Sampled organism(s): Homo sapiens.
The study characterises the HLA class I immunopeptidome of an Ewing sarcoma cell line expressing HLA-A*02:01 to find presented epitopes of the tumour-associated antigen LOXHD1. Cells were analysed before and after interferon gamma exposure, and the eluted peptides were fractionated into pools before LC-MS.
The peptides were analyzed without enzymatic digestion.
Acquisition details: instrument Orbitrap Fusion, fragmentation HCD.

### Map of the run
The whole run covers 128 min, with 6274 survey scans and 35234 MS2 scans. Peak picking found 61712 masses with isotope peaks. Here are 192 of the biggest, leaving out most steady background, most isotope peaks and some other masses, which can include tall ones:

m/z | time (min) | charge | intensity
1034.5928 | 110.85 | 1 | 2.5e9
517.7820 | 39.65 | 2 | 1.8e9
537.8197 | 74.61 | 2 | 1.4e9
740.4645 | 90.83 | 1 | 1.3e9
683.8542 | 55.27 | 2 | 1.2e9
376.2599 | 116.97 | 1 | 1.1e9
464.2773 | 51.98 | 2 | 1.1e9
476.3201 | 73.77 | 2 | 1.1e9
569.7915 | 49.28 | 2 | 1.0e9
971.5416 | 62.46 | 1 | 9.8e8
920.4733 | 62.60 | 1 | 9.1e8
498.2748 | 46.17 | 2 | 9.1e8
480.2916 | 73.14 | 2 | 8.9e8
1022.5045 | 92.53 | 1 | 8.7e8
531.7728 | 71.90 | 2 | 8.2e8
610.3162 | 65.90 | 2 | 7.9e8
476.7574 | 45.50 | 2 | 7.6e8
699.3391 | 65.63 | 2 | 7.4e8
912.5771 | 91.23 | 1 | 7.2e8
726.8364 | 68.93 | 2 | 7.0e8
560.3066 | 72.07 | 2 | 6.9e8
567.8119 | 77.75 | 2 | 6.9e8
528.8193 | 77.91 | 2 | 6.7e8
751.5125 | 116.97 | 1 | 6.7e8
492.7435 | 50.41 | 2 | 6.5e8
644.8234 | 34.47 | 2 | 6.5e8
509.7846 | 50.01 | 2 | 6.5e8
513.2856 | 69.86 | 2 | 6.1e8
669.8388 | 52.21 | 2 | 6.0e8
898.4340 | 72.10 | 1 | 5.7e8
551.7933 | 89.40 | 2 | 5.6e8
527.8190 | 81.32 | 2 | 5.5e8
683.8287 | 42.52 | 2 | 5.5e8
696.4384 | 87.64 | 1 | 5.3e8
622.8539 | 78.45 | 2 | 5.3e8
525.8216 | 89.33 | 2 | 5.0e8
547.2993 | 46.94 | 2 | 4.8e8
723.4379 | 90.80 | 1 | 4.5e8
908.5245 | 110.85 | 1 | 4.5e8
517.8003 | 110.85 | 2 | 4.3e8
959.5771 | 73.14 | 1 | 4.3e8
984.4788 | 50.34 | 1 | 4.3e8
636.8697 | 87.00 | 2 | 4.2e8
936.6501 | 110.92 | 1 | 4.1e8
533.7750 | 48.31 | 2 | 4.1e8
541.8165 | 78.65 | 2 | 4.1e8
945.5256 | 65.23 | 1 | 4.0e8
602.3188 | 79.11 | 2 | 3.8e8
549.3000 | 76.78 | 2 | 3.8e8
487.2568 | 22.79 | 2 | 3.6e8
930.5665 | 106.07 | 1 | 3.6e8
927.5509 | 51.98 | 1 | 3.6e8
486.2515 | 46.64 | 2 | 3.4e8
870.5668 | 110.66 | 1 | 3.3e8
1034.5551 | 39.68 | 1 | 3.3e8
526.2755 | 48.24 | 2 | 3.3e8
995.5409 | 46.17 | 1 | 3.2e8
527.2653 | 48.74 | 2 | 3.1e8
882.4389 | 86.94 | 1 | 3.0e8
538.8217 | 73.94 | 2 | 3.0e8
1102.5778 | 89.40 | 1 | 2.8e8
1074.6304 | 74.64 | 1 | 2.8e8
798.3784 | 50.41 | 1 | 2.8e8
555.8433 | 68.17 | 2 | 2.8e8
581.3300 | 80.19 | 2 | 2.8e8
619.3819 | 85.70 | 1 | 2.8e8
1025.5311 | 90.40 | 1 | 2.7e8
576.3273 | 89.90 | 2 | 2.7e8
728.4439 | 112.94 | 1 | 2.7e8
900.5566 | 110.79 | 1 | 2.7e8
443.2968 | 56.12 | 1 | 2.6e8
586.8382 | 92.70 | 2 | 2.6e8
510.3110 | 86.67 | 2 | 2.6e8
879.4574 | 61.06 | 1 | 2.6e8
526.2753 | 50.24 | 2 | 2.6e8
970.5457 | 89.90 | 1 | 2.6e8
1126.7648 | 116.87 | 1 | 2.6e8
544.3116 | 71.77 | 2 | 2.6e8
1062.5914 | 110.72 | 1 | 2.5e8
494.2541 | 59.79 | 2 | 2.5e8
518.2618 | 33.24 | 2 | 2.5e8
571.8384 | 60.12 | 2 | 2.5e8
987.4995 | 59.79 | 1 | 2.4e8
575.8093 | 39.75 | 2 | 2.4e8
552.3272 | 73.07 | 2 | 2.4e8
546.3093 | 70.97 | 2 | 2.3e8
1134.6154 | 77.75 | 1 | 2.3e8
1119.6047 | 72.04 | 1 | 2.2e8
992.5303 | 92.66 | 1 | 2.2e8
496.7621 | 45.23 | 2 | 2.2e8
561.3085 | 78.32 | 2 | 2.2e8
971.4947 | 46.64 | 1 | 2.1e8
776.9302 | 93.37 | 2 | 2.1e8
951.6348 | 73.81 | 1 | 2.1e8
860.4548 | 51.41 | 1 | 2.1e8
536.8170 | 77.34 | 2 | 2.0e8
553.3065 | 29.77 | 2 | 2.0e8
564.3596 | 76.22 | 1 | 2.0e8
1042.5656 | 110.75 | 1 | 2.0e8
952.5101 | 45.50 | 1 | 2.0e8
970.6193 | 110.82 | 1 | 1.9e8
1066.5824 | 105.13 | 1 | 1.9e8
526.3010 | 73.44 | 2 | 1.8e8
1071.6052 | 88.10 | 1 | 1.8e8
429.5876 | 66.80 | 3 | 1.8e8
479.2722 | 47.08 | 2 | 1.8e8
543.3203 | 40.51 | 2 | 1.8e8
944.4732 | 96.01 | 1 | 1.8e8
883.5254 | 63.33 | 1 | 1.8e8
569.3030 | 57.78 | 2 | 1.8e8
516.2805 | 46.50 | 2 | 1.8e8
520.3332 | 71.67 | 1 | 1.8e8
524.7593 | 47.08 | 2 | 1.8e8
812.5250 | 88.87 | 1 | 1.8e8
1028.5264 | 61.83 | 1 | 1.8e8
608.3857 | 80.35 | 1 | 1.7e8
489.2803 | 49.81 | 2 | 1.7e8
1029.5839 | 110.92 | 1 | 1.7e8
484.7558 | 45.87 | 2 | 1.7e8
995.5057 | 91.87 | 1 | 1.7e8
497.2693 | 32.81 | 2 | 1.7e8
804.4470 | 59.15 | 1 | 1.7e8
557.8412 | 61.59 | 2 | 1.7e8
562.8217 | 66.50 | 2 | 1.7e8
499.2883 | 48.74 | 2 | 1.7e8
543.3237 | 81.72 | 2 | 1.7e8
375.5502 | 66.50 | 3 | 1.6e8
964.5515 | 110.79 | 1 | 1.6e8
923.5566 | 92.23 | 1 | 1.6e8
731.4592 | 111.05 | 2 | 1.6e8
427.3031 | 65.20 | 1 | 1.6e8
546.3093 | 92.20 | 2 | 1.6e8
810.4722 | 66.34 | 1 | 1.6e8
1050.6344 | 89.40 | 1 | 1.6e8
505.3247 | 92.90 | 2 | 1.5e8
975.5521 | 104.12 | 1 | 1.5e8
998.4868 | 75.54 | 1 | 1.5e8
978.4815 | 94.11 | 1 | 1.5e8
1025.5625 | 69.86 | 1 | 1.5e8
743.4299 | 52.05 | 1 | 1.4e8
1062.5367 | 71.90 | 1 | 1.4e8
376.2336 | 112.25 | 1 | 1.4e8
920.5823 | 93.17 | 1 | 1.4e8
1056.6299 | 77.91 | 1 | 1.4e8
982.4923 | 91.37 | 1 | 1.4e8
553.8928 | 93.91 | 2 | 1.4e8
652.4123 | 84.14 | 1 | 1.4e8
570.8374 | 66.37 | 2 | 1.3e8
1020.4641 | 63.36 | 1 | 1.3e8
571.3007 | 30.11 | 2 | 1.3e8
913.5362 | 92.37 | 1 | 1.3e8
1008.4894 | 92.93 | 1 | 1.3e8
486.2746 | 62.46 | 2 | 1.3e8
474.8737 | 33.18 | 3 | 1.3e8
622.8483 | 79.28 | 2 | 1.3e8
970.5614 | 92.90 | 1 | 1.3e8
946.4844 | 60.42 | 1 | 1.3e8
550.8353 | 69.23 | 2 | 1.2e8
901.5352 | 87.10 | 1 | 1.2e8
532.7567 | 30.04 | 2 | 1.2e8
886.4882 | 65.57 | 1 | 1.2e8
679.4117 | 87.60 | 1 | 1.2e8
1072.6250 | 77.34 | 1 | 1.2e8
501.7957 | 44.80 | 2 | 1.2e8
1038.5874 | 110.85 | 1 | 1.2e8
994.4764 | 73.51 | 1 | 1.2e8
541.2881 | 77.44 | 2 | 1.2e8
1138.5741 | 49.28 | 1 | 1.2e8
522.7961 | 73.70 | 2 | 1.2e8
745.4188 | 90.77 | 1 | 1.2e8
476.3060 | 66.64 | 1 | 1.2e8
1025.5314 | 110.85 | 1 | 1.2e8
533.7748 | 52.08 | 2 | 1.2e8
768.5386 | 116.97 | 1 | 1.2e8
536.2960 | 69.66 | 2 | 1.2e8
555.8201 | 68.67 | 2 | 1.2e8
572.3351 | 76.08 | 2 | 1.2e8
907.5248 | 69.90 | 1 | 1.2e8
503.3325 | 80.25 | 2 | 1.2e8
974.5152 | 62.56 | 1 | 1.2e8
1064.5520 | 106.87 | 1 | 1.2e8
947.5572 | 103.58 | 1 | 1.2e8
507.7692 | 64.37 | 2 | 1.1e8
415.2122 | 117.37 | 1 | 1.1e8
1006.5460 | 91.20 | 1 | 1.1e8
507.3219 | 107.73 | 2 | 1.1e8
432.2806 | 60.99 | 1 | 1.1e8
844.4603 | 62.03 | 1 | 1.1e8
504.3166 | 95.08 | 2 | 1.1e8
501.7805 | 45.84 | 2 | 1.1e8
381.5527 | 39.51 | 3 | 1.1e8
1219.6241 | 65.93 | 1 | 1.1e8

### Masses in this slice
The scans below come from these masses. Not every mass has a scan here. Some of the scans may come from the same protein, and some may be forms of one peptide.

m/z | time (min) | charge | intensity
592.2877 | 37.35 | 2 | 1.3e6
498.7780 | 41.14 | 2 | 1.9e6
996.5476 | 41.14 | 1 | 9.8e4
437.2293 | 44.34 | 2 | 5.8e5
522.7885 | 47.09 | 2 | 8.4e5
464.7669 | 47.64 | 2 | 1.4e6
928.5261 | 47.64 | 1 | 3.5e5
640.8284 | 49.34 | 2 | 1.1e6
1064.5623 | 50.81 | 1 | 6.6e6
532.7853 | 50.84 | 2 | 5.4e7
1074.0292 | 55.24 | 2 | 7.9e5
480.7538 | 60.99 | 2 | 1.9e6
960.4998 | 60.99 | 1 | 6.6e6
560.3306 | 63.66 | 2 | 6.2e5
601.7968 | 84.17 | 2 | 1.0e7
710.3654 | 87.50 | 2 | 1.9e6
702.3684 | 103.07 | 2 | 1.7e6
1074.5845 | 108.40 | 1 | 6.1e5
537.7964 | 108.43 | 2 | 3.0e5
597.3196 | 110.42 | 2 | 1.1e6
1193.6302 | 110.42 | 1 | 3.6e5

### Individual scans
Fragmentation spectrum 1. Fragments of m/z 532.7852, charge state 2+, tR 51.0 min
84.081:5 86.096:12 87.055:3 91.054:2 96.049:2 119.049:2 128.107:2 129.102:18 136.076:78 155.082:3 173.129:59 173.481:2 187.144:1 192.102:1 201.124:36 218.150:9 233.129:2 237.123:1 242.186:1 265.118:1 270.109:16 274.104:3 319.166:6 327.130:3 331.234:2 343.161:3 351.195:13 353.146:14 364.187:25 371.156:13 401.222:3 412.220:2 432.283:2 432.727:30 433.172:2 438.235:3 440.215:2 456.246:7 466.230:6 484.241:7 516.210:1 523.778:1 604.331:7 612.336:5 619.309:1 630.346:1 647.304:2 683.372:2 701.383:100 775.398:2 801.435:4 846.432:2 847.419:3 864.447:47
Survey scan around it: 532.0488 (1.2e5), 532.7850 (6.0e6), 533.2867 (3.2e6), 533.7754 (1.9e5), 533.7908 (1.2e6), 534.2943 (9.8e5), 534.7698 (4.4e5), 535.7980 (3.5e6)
Peak annotations:
218.150: y2
331.234: y3
432.283: y4
604.331: y6
701.383: y7
351.195: y7^2
864.447: y8
432.727: y8^2
201.124: b2
364.187: b3
847.419: b8
683.372: y7-H2O
846.432: y8-H2O
173.129: a2
523.778: precursor-H2O^2
155.082: internal PG
242.186: internal IK
270.109: internal PGD
274.104: internal GDT
371.156: internal PGDT
433.172: internal YPGD
484.241: internal PGDTI
612.336: internal PGDTIK
84.081: immonium K-NH3
86.096: immonium L/I
136.076: immonium Y
Best hit: SLYPGDTIKA 0.99

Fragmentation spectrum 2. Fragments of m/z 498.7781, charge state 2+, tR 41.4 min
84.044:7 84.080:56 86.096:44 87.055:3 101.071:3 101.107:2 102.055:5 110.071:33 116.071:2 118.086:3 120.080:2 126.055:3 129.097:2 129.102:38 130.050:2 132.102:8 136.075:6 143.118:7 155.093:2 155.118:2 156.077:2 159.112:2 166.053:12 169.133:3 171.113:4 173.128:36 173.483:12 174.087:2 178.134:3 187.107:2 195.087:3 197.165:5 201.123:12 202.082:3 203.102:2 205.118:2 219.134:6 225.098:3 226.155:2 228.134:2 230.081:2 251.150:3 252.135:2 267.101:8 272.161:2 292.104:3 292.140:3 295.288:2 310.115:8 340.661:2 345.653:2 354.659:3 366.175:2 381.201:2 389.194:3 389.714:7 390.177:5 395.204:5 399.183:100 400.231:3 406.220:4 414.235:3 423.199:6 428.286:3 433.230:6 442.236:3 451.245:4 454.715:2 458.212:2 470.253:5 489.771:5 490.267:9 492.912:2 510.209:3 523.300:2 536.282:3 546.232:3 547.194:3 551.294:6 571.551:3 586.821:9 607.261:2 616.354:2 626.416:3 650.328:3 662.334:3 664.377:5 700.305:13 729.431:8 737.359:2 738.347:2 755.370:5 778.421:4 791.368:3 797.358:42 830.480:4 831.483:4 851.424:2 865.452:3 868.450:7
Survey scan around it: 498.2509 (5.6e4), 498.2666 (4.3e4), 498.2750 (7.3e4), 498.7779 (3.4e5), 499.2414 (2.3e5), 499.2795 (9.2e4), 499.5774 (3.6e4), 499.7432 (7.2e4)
Peak annotations:
132.102: y1
219.134: y2
755.370: y7
868.450: y8
414.235: b4
551.294: b5
664.377: b6
778.421: b7
389.714: b7^2
865.452: b8
433.230: b8^2
201.123: y2-H2O
737.359: y7-H2O
738.347: y7-NH3
851.424: y8-NH3
381.201: b7-NH3^2
101.107: a1
523.300: a5
489.771: precursor-H2O^2
490.267: precursor-NH3^2
310.115: internal GDH
366.175: internal DHL
423.199: internal LGDH
84.080: immonium K-NH3
86.096: immonium L/I
87.055: immonium N
110.071: immonium H
Best hit: KLGDHLNSI 0.99

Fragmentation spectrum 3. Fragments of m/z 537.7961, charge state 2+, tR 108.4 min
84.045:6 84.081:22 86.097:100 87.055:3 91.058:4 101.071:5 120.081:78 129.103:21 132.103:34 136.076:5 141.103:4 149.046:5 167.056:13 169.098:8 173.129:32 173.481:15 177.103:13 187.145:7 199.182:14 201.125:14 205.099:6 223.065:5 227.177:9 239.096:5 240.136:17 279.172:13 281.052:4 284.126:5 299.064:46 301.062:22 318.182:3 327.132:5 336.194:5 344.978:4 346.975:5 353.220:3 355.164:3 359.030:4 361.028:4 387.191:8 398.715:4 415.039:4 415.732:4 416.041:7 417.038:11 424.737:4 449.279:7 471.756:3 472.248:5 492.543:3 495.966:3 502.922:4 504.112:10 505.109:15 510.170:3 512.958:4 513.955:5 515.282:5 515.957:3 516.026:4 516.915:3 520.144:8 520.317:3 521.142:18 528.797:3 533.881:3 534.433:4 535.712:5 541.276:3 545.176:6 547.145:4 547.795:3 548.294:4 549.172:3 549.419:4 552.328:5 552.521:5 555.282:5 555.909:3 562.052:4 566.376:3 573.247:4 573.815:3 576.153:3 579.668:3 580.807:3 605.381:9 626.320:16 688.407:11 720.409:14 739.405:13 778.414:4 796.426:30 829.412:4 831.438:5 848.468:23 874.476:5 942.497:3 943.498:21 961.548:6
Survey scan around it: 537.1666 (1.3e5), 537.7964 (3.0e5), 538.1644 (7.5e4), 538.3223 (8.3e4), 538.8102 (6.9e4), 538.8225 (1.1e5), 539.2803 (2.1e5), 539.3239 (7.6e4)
Peak annotations:
132.103: y1
279.172: y2
336.194: y3
449.279: y4
520.317: y5
688.407: y7
874.476: y9
201.125: b2
387.191: b4
555.282: b6
626.320: b7
739.405: b8
796.426: b9
943.498: b10
318.182: y3-H2O
778.414: b9-H2O
173.129: a2
528.797: precursor-H2O^2
141.103: internal PA-CO
169.098: internal PA
177.103: internal GF-CO
205.099: internal GF
240.136: internal PAA
284.126: internal ADP
353.220: internal PAAL
355.164: internal ADPA
86.097: immonium L/I
120.081: immonium F
Best hit: SLADPAALGFI 0.99

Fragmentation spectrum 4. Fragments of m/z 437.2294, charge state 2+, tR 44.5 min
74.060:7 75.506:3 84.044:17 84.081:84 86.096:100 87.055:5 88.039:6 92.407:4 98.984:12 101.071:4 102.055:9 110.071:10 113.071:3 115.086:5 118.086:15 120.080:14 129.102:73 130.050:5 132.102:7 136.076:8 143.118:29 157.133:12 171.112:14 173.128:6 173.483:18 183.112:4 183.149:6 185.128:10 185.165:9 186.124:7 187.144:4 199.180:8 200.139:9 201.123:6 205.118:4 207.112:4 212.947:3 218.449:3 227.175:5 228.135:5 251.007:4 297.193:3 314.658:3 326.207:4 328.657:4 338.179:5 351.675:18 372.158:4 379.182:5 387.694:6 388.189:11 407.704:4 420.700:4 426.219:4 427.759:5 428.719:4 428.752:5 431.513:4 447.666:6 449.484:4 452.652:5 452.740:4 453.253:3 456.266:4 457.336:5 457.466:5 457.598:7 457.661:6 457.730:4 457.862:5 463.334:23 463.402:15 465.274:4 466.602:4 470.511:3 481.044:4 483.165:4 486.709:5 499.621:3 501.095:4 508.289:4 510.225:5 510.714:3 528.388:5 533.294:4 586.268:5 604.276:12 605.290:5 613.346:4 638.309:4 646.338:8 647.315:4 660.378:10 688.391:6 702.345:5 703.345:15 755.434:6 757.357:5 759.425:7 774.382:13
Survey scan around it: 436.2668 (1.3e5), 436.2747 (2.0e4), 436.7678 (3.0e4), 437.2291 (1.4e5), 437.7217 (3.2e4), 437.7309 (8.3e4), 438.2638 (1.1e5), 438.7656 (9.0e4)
Peak annotations: none
Best hit: none found

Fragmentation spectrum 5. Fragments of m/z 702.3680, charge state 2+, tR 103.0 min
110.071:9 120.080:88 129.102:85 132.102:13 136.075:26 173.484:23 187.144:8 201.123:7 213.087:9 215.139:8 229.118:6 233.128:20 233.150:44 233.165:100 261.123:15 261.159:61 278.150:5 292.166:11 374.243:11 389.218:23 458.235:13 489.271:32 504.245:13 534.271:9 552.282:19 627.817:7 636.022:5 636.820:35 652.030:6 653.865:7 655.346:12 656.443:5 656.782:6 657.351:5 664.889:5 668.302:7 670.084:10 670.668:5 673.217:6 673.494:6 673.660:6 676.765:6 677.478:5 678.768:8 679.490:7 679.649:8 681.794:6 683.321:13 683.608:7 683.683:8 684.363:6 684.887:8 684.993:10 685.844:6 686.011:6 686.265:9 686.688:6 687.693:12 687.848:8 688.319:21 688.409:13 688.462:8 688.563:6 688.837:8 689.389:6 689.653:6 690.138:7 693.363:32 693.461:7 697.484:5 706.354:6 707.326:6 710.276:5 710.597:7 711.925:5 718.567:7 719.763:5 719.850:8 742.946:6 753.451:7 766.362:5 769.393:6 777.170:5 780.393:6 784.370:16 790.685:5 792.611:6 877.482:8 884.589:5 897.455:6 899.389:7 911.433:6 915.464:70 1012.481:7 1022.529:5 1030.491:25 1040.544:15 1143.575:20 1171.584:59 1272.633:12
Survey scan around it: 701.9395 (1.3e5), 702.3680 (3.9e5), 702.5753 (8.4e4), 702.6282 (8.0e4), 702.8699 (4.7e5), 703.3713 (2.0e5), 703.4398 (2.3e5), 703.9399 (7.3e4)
Peak annotations:
132.102: y1
233.150: y2
655.346: y5
915.464: y7
458.235: y7^2
1030.491: y8
1143.575: y9
261.159: b2
374.243: b3
489.271: b4
877.482: b7
1040.544: b8
1171.584: b9
1272.633: b10
636.820: b10^2
215.139: y2-H2O
897.455: y7-H2O
1012.481: y8-H2O
1022.529: b8-H2O
627.817: b10-H2O^2
233.165: a2
693.363: precursor-H2O^2
201.123: internal LD-CO
213.087: internal DP
229.118: internal LD
233.128: internal PY-CO
261.123: internal PY
292.166: internal YK
389.218: internal PYK
504.245: internal DPYK
552.282: internal PYKY
683.321: internal PYKYM
784.370: internal PYKYMT
120.080: immonium F
136.075: immonium Y
Best hit: FLLDPYKYMTL 0.99

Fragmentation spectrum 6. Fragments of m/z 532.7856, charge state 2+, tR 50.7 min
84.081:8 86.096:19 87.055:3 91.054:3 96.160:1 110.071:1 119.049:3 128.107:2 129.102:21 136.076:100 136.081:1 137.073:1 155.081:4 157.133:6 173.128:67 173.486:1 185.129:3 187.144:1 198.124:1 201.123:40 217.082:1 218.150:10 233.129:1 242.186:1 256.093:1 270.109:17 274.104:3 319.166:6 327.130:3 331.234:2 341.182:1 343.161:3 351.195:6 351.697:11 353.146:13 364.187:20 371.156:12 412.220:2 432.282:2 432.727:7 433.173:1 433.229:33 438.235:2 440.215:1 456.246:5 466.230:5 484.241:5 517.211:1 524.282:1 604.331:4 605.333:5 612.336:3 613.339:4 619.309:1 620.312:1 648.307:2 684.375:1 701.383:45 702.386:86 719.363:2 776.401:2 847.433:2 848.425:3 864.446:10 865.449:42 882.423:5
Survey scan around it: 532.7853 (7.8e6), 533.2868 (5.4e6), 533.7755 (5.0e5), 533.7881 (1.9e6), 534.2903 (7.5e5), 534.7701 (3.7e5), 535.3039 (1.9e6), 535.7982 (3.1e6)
The same precursor as scan 1 and at about the same time. The peaks in common include scan 1's y2, y3, y4, y6, y7, y7^2, y8 and y8^2.
Peak annotations:
218.150: y2
331.234: y3
432.282: y4
604.331: y6
701.383: y7
351.195: y7^2
864.446: y8
432.727: y8^2
201.123: b2
364.187: b3
173.128: a2
155.081: internal PG
217.082: internal DT
242.186: internal IK
256.093: internal GDT-H2O
270.109: internal PGD
274.104: internal GDT
371.156: internal PGDT
433.173: internal YPGD
484.241: internal PGDTI
612.336: internal PGDTIK
84.081: immonium K-NH3
86.096: immonium L/I
136.076: immonium Y
Best hit: SLYPGDTIKA 0.99

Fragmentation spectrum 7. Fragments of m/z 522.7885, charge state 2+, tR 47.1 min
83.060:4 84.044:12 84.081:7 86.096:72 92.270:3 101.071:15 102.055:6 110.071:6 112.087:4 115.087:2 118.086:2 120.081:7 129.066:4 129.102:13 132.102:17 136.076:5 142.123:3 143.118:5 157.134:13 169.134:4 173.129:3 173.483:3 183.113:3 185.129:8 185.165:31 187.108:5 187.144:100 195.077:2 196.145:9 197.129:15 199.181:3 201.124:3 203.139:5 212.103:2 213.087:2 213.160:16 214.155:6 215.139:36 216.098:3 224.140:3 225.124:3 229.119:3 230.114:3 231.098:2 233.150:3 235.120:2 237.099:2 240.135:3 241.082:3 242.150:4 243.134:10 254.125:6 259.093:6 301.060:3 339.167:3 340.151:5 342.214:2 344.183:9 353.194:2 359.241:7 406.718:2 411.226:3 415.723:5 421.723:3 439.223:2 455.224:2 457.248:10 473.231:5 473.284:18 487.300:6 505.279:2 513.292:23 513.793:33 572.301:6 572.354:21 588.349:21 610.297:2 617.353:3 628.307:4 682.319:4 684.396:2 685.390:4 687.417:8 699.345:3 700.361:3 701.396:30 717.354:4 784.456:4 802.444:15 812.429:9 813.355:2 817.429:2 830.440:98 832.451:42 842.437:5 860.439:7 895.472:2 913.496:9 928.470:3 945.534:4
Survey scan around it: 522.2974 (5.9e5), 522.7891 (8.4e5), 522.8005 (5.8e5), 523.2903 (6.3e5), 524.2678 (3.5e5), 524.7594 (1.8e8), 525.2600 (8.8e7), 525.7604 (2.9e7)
Peak annotations:
132.102: y1
203.139: y2
359.241: y3
473.284: y4
572.354: y5
701.396: y6
830.440: y7
415.723: y7^2
215.139: b2
344.183: b3
842.437: b7
421.723: b7^2
185.129: y2-H2O
342.214: y3-NH3
812.429: y7-H2O
406.718: y7-H2O^2
197.129: b2-H2O
895.472: b8-H2O
187.144: a2
201.124: internal EV-CO
225.124: internal LE-H2O
229.119: internal EV
231.098: internal EE-CO
241.082: internal EE-H2O
243.134: internal LE
259.093: internal EE
84.044: immonium E-H2O
86.096: immonium L/I
102.055: immonium E
112.087: immonium R-NH3
Best hit: TLEEVNRAL 0.99
Probable co-eluting peptide: QLDVTQRAL/2 at m/z 522.30, with b2 242.150, y4 487.300, y5 588.349, y6 687.417, y7 802.444

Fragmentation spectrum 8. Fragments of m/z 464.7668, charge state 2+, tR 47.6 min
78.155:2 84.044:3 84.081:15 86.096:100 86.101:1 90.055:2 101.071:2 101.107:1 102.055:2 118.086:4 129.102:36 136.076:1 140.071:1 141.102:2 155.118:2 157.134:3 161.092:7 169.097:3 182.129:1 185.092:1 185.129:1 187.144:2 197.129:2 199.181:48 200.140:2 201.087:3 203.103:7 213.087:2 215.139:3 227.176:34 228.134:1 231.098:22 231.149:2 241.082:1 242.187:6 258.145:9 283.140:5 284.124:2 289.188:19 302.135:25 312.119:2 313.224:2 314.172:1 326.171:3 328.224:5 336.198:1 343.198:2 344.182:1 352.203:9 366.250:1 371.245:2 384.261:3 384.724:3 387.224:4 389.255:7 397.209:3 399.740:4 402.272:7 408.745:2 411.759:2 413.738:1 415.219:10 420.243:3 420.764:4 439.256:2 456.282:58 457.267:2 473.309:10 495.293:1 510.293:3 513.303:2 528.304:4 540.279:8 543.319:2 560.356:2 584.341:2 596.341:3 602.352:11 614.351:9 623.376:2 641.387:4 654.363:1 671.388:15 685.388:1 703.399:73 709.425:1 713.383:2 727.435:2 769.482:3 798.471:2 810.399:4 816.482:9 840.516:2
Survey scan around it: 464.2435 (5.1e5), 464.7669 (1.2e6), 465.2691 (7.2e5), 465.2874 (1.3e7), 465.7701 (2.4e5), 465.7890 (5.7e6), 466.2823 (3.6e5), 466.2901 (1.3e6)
Peak annotations:
90.055: y1
161.092: y2
258.145: y3
540.279: y6
242.187: b2
389.255: b3
671.388: b6
336.198: b6^2
384.724: b7^2
420.243: b8^2
371.245: b3-H2O
654.363: b6-NH3
101.107: a1
283.140: internal PGQ
84.044: immonium Q-NH3
84.081: immonium K-NH3
86.096: immonium L/I
101.071: immonium Q
Best hit: KLFPGQPAA 0.99
Probable co-eluting peptide: ILTEAIKAA/2 at m/z 465.29, with b2 227.176, y3 289.188, b3 328.224, y4 402.272, b4 457.267, y5 473.309, b5 528.304, y6 602.352, b6 641.387, y7 703.399, b7 769.482, y8 816.482, b8 840.516

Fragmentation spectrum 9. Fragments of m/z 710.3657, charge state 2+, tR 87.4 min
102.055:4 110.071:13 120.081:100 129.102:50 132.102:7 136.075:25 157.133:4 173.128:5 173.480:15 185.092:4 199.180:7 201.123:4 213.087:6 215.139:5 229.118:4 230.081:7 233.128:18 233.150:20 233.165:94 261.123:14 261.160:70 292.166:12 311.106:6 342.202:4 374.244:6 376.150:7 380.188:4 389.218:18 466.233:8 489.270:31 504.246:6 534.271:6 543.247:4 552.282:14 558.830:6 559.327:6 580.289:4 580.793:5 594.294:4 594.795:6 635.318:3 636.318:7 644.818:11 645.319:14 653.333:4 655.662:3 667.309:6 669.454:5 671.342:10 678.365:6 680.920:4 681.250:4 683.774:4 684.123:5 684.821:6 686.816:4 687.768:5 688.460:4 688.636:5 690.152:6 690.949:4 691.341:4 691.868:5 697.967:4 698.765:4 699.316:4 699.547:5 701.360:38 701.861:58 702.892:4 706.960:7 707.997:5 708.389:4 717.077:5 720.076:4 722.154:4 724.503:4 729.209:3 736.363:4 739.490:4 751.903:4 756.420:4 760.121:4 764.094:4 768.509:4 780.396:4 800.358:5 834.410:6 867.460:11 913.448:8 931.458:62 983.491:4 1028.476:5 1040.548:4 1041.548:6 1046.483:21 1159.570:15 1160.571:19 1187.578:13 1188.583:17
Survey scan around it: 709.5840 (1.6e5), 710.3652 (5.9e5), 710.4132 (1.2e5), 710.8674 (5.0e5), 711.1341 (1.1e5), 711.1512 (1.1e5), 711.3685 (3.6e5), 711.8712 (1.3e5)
Relative to scan 5, this peptide measures about 16.00 Da heavier. The peaks in common include scan 5's b2, b3, b4, b8, y1 and y2. Shifted by that mass, divided by the ion's charge: that scan's b9 to 1187.578, b10^2 to 644.818, y5 to 671.342, y7 to 931.458, y7^2 to 466.233.
Peak annotations:
132.102: y1
233.150: y2
380.188: y3
543.247: y4
671.342: y5
834.410: y6
931.458: y7
466.233: y7^2
1046.483: y8
1159.570: y9
580.289: y9^2
261.160: b2
374.244: b3
489.270: b4
1040.548: b8
1187.578: b9
594.294: b9^2
644.818: b10^2
215.139: y2-H2O
653.333: y5-H2O
867.460: y7-CH4SO
913.448: y7-H2O
1028.476: y8-H2O
233.165: a2
678.365: precursor-CH4SO^2
701.360: precursor-H2O^2
185.092: internal DP-CO
201.123: internal LD-CO
213.087: internal DP
229.118: internal LD
233.128: internal PY-CO
261.123: internal PY
292.166: internal YK
311.106: internal YM(+15.99)
342.202: internal LLD
376.150: internal DPY
389.218: internal PYK
504.246: internal DPYK
552.282: internal PYKY
699.316: internal PYKYM(+15.99)
120.081: immonium F
136.075: immonium Y
580.793: y9^2+i
594.795: b9^2+i
645.319: b10^2+i
701.861: precursor-H2O^2+i
1160.571: y9+i
1188.583: b9+i
Best hit: FLLDPYKYM(+15.99)TL 0.99

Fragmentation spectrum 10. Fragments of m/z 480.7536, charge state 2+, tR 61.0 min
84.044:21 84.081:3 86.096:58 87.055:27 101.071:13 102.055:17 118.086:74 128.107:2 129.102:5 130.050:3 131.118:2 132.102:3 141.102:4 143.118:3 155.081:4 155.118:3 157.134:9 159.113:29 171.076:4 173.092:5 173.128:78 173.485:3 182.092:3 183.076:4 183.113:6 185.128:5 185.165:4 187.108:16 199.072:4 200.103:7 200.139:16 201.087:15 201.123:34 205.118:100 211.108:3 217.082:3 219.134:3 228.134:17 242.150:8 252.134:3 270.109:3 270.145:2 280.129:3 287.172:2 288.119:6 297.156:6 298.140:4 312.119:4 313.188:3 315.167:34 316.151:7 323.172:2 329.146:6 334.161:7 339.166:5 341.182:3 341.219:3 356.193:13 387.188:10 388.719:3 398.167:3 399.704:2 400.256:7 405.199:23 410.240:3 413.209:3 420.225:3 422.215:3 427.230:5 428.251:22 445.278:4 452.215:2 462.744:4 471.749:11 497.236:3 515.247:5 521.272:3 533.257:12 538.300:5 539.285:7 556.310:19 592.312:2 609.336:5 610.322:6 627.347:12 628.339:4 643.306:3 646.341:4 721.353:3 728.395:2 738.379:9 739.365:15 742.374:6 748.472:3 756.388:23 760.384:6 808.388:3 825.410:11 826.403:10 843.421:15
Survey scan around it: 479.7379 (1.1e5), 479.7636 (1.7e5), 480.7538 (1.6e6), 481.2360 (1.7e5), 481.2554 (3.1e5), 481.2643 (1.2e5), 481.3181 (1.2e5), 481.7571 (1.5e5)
Peak annotations:
118.086: y1
205.118: y2
334.161: y3
405.199: y4
533.257: y5
646.341: y6
760.384: y7
201.123: b2
315.167: b3
428.251: b4
556.310: b5
627.347: b6
756.388: b7
843.421: b8
187.108: y2-H2O
316.151: y3-H2O
387.188: y4-H2O
515.247: y5-H2O
742.374: y7-H2O
183.113: b2-H2O
297.156: b3-H2O
298.140: b3-NH3
410.240: b4-H2O
538.300: b5-H2O
539.285: b5-NH3
609.336: b6-H2O
610.322: b6-NH3
738.379: b7-H2O
739.365: b7-NH3
825.410: b8-H2O
826.403: b8-NH3
173.128: a2
287.172: a3
400.256: a4
728.395: a7
471.749: precursor-H2O^2
173.092: internal AE-CO
183.076: internal AE-H2O
199.072: internal ES-H2O
200.103: internal QA
200.139: internal LN-CO
201.087: internal AE
217.082: internal ES
228.134: internal LN
242.150: internal LQ
270.109: internal AES-H2O
288.119: internal AES
313.188: internal LQA
329.146: internal QAE
341.219: internal LNL
356.193: internal NLQ
427.230: internal NLQA
84.044: immonium E-H2O
86.096: immonium L/I
87.055: immonium N
101.071: immonium Q
102.055: immonium E
Best hit: SLNLQAESV 0.99

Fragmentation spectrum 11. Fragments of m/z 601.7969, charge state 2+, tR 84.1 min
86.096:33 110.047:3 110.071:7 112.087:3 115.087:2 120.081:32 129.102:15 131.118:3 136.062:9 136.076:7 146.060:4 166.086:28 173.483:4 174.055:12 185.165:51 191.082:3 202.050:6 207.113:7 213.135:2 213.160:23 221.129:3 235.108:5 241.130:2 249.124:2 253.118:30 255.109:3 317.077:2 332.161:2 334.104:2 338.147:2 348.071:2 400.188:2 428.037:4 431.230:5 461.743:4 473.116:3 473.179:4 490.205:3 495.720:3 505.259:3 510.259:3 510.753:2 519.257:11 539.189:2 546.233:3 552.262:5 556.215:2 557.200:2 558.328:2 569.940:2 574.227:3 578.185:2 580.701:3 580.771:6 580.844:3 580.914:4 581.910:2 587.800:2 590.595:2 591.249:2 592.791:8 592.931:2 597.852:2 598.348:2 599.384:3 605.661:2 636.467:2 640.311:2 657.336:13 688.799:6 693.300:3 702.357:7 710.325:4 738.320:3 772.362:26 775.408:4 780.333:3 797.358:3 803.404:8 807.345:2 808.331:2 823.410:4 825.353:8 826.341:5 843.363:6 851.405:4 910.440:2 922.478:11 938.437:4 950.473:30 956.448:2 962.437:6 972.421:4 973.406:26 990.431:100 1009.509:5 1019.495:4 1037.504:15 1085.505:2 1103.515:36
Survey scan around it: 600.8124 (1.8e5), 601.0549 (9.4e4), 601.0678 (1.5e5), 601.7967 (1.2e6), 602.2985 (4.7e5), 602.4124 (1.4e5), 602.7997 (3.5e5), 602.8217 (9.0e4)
Peak annotations: none
Best hit: no reliable match

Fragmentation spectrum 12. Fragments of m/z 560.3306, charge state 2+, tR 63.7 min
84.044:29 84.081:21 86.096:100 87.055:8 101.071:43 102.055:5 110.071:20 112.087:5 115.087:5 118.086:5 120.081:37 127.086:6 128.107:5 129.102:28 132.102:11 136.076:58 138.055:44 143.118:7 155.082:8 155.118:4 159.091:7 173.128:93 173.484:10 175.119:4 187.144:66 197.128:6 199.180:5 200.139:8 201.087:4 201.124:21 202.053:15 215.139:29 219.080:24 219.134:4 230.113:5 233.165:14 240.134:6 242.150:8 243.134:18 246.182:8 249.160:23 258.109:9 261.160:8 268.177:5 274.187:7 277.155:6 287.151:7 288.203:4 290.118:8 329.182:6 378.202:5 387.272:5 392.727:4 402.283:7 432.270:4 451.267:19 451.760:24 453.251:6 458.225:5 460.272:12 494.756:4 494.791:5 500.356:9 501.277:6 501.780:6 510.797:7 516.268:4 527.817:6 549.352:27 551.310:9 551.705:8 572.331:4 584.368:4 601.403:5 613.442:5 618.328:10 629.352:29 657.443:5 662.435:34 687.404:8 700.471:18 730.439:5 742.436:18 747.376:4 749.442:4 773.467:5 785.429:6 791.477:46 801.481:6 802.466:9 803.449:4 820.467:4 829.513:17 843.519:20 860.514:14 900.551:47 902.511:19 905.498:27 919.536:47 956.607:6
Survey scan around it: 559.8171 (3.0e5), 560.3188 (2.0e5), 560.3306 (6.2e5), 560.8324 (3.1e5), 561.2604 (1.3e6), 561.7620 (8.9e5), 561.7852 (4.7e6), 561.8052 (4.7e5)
Peak annotations:
118.086: y1
246.182: y2
402.283: y3
549.352: y4
662.435: y5
791.477: y6
919.536: y7
460.272: y7^2
201.124: b2
329.182: b3
458.225: b4
773.467: y6-H2O
902.511: y7-NH3
451.267: y7-H2O^2
451.760: y7-NH3^2
173.128: a2
432.270: internal FRK
84.044: immonium E-H2O
84.081: immonium K-NH3
86.096: immonium L/I
101.071: immonium Q
102.055: immonium E
112.087: immonium R-NH3
120.081: immonium F
Best hit: SLQELFRKV 0.99
Probable co-eluting peptide: TLYLGFHRL/2 at m/z 560.32, with y1 132.102, b2 215.139, y2 288.203, b3 378.202, y4 572.331, y5 629.352, y6 742.436, y7 905.498

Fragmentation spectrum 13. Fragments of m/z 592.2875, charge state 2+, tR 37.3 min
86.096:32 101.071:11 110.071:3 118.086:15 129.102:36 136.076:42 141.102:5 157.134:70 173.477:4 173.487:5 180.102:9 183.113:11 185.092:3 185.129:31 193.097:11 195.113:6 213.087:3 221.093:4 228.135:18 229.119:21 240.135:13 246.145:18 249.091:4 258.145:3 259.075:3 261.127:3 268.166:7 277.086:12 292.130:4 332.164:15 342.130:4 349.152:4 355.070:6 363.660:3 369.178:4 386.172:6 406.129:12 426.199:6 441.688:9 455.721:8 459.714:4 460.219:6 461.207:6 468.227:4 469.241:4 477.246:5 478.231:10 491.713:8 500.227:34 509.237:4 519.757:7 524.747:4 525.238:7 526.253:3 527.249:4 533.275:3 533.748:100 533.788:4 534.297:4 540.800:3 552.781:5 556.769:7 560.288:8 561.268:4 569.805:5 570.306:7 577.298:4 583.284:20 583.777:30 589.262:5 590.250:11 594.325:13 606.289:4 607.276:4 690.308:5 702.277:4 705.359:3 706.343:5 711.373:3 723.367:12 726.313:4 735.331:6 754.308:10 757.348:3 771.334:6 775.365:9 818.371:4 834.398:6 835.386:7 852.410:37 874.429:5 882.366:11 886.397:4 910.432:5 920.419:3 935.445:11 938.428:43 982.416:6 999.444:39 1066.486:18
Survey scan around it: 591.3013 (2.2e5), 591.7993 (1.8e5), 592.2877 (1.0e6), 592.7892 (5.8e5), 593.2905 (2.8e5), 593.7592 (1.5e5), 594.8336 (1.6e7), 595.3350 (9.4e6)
Peak annotations:
118.086: y1
246.145: y2
594.325: y5
723.367: y6
852.410: y7
999.444: y8
500.227: y8^2
556.769: y9^2
185.129: b2
332.164: b3
461.207: b4
590.250: b5
775.365: b7
938.428: b8
1066.486: b9
533.748: b9^2
228.135: y2-H2O
229.119: y2-NH3
577.298: y5-NH3
705.359: y6-H2O
706.343: y6-NH3
834.398: y7-H2O
835.386: y7-NH3
935.445: y8-CH4SO
982.416: y8-NH3
468.227: y8-CH4SO^2
491.713: y8-NH3^2
268.166: b3-CH4SO
526.253: b5-CH4SO
711.373: b7-CH4SO
757.348: b7-H2O
874.429: b8-CH4SO
920.419: b8-H2O
524.747: b9-H2O^2
525.238: b9-NH3^2
157.134: a2
910.432: a8
560.288: precursor-CH4SO^2
583.284: precursor-H2O^2
583.777: precursor-NH3^2
193.097: internal GY-CO
221.093: internal GY
240.135: internal EK-H2O
249.091: internal M(+15.99)E-CO
258.145: internal EK
259.075: internal M(+15.99)E-H2O
261.127: internal LM(+15.99)
277.086: internal M(+15.99)E
292.130: internal YQ
349.152: internal GYQ
406.129: internal M(+15.99)EE
477.246: internal KGYQ
478.231: internal EKGY
86.096: immonium L/I
101.071: immonium Q
136.076: immonium Y
Best hit: ALM(+15.99)EEKGYQV 0.99

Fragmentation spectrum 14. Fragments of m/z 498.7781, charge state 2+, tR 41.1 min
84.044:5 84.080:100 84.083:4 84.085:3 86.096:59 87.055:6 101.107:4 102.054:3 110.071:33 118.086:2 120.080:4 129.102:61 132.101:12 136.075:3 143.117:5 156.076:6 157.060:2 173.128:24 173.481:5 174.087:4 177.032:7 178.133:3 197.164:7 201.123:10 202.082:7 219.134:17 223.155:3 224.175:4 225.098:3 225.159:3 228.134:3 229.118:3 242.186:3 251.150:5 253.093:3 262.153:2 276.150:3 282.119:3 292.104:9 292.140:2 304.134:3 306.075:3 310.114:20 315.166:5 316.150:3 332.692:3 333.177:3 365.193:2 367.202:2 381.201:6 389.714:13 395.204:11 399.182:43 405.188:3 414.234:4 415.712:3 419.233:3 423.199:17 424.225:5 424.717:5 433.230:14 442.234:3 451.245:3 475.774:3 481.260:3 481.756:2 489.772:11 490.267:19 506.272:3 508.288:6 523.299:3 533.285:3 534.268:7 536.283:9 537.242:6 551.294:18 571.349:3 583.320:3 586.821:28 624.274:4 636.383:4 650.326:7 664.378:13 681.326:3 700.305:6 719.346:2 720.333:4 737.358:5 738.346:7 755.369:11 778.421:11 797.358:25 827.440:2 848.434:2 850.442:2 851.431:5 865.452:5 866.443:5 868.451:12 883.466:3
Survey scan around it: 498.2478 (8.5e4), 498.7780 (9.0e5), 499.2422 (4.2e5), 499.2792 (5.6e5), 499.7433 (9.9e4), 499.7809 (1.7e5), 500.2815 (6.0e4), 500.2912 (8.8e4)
Same precursor as scan 2 and at about the same time. Recurring here: scan 2's b7, b7^2, b8, b8^2, y1, y2, y7 and y8.
Peak annotations:
132.101: y1
219.134: y2
333.177: y3
583.320: y5
755.369: y7
868.451: y8
242.186: b2
414.234: b4
551.294: b5
276.150: b5^2
664.378: b6
332.692: b6^2
778.421: b7
389.714: b7^2
865.452: b8
433.230: b8^2
201.123: y2-H2O
315.166: y3-H2O
316.150: y3-NH3
681.326: y6-NH3
737.358: y7-H2O
738.346: y7-NH3
850.442: y8-H2O
851.431: y8-NH3
224.175: b2-H2O
225.159: b2-NH3
533.285: b5-H2O
534.268: b5-NH3
381.201: b7-NH3^2
424.225: b8-H2O^2
424.717: b8-NH3^2
101.107: a1
523.299: a5
636.383: a6
489.772: precursor-H2O^2
490.267: precursor-NH3^2
310.114: internal GDH
365.193: internal HLN
423.199: internal LGDH
84.080: immonium K-NH3
86.096: immonium L/I
87.055: immonium N
110.071: immonium H
Best hit: KLGDHLNSI 0.99

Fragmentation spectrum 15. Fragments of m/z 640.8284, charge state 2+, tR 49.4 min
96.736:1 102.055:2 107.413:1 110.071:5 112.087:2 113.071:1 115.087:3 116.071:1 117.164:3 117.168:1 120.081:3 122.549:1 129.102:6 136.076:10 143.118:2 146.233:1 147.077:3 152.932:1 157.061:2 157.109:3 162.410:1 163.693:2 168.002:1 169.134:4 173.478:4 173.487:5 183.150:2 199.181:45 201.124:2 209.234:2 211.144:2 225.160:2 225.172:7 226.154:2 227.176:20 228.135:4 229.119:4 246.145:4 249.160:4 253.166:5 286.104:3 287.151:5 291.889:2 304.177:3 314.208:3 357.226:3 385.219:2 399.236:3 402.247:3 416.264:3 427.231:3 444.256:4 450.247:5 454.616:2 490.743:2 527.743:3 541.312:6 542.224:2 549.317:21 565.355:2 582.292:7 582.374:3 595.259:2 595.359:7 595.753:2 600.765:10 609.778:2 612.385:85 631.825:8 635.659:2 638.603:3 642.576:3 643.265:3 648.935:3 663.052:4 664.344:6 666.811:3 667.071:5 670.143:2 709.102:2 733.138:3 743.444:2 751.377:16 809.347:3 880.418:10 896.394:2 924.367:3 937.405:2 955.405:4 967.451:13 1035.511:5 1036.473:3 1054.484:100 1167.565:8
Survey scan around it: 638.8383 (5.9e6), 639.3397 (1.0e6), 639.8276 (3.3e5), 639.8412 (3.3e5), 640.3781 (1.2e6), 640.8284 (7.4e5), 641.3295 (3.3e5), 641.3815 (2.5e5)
Peak annotations:
246.145: y2
402.247: y3
549.317: y4
664.344: y5
751.377: y6
880.418: y7
967.451: y8
1054.484: y9
527.743: y9^2
1167.565: y10
227.176: b2
314.208: b3
1035.511: b9
582.292: b10^2
228.135: y2-H2O
229.119: y2-NH3
385.219: y3-NH3
1036.473: y9-H2O
199.181: a2
631.825: precursor-H2O^2
201.124: internal IS
304.177: internal FR
102.055: immonium E
112.087: immonium R-NH3
120.081: immonium F
Best hit: IISSESDFRQV 0.99

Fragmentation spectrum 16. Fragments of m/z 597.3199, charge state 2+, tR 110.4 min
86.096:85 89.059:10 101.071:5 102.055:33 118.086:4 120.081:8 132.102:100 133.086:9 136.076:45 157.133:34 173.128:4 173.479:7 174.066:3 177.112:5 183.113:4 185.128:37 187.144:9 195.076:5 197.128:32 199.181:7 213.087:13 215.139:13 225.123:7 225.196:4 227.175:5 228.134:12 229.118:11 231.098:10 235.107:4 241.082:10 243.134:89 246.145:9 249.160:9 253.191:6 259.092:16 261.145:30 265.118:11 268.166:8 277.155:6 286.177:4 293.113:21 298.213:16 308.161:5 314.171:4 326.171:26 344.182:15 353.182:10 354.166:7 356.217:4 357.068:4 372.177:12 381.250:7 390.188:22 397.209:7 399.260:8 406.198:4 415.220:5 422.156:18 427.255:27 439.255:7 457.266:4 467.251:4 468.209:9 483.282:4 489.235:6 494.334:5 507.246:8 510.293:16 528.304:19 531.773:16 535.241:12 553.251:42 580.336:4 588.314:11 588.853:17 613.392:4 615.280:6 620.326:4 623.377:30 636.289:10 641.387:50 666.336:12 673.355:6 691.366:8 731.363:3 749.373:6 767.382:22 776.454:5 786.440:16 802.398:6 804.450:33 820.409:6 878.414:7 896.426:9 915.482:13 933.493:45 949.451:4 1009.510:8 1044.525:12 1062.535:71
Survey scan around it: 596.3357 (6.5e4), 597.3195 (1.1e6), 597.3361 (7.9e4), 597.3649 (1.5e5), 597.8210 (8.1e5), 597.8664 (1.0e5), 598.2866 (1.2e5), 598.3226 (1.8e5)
Peak annotations:
132.102: y1
261.145: y2
390.188: y3
553.251: y4
666.336: y5
767.382: y6
896.426: y7
1009.510: y8
185.128: b2
298.213: b3
427.255: b4
528.304: b5
641.387: b6
804.450: b7
933.493: b8
1062.535: b9
243.134: y2-H2O
372.177: y3-H2O
535.241: y4-H2O
749.373: y6-H2O
878.414: y7-H2O
510.293: b5-H2O
623.377: b6-H2O
786.440: b7-H2O
915.482: b8-H2O
1044.525: b9-H2O
157.133: a2
399.260: a4
613.392: a6
776.454: a7
588.314: precursor-H2O^2
187.144: internal TL-CO
197.128: internal TL-H2O
199.181: internal LL-CO
213.087: internal ET-H2O
215.139: internal TL
227.175: internal LL
231.098: internal ET
241.082: internal EE-H2O
249.160: internal LY-CO
259.092: internal EE
265.118: internal YE-CO
277.155: internal LY
293.113: internal YE
326.171: internal LET-H2O
344.182: internal LET
356.217: internal LLE
406.198: internal LYE
422.156: internal YEE
457.266: internal LLET
507.246: internal ETLY
86.096: immonium L/I
102.055: immonium E
136.076: immonium Y
Best hit: ALLETLYEEL 0.99

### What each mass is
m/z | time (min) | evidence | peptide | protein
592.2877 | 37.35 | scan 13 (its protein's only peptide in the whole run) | ALM(+15.99)EEKGYQV | RBBP6 (rests on one peptide)
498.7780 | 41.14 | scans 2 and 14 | KLGDHLNSI | PTPN13
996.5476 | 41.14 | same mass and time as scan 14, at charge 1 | KLGDHLNSI | PTPN13
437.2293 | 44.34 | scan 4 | unassigned | -
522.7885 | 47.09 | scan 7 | TLEEVNRAL | PTPN13
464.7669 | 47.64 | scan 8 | KLFPGQPAA | PTPN13
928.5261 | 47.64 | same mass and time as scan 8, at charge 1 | KLFPGQPAA | PTPN13
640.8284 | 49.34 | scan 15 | IISSESDFRQV | PTPN13
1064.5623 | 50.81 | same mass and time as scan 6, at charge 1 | SLYPGDTIKA | PTPN13
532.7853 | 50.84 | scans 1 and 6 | SLYPGDTIKA | PTPN13
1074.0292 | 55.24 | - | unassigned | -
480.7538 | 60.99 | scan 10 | SLNLQAESV | PTPN13
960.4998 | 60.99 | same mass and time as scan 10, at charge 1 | SLNLQAESV | PTPN13
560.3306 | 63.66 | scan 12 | SLQELFRKV | PTPN13
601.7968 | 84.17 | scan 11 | unassigned | -
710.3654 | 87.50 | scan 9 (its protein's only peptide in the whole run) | FLLDPYKYM(+15.99)TL | BAZ1B (rests on one peptide)
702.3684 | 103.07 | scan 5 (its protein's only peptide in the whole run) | FLLDPYKYMTL | BAZ1B (rests on one peptide)
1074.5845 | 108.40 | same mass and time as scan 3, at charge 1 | SLADPAALGFI | PTPN13
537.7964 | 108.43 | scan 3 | SLADPAALGFI | PTPN13
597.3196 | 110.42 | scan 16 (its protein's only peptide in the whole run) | ALLETLYEEL | RAP1GAP (rests on one peptide)
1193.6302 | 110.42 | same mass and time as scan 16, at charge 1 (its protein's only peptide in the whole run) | ALLETLYEEL | RAP1GAP (rests on one peptide)

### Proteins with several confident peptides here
- Scans 1, 2, 3, 6, 7, 8, 10, 12, 14 and 15: 8 peptides of Tyrosine-protein phosphatase non-receptor type 13 (PTPN13, Q12923). These scans cover residues 31-50, 123-131, 421-431, 502-511, 890-898, 1535-1543 and 1943-1951 of its 2485 residues.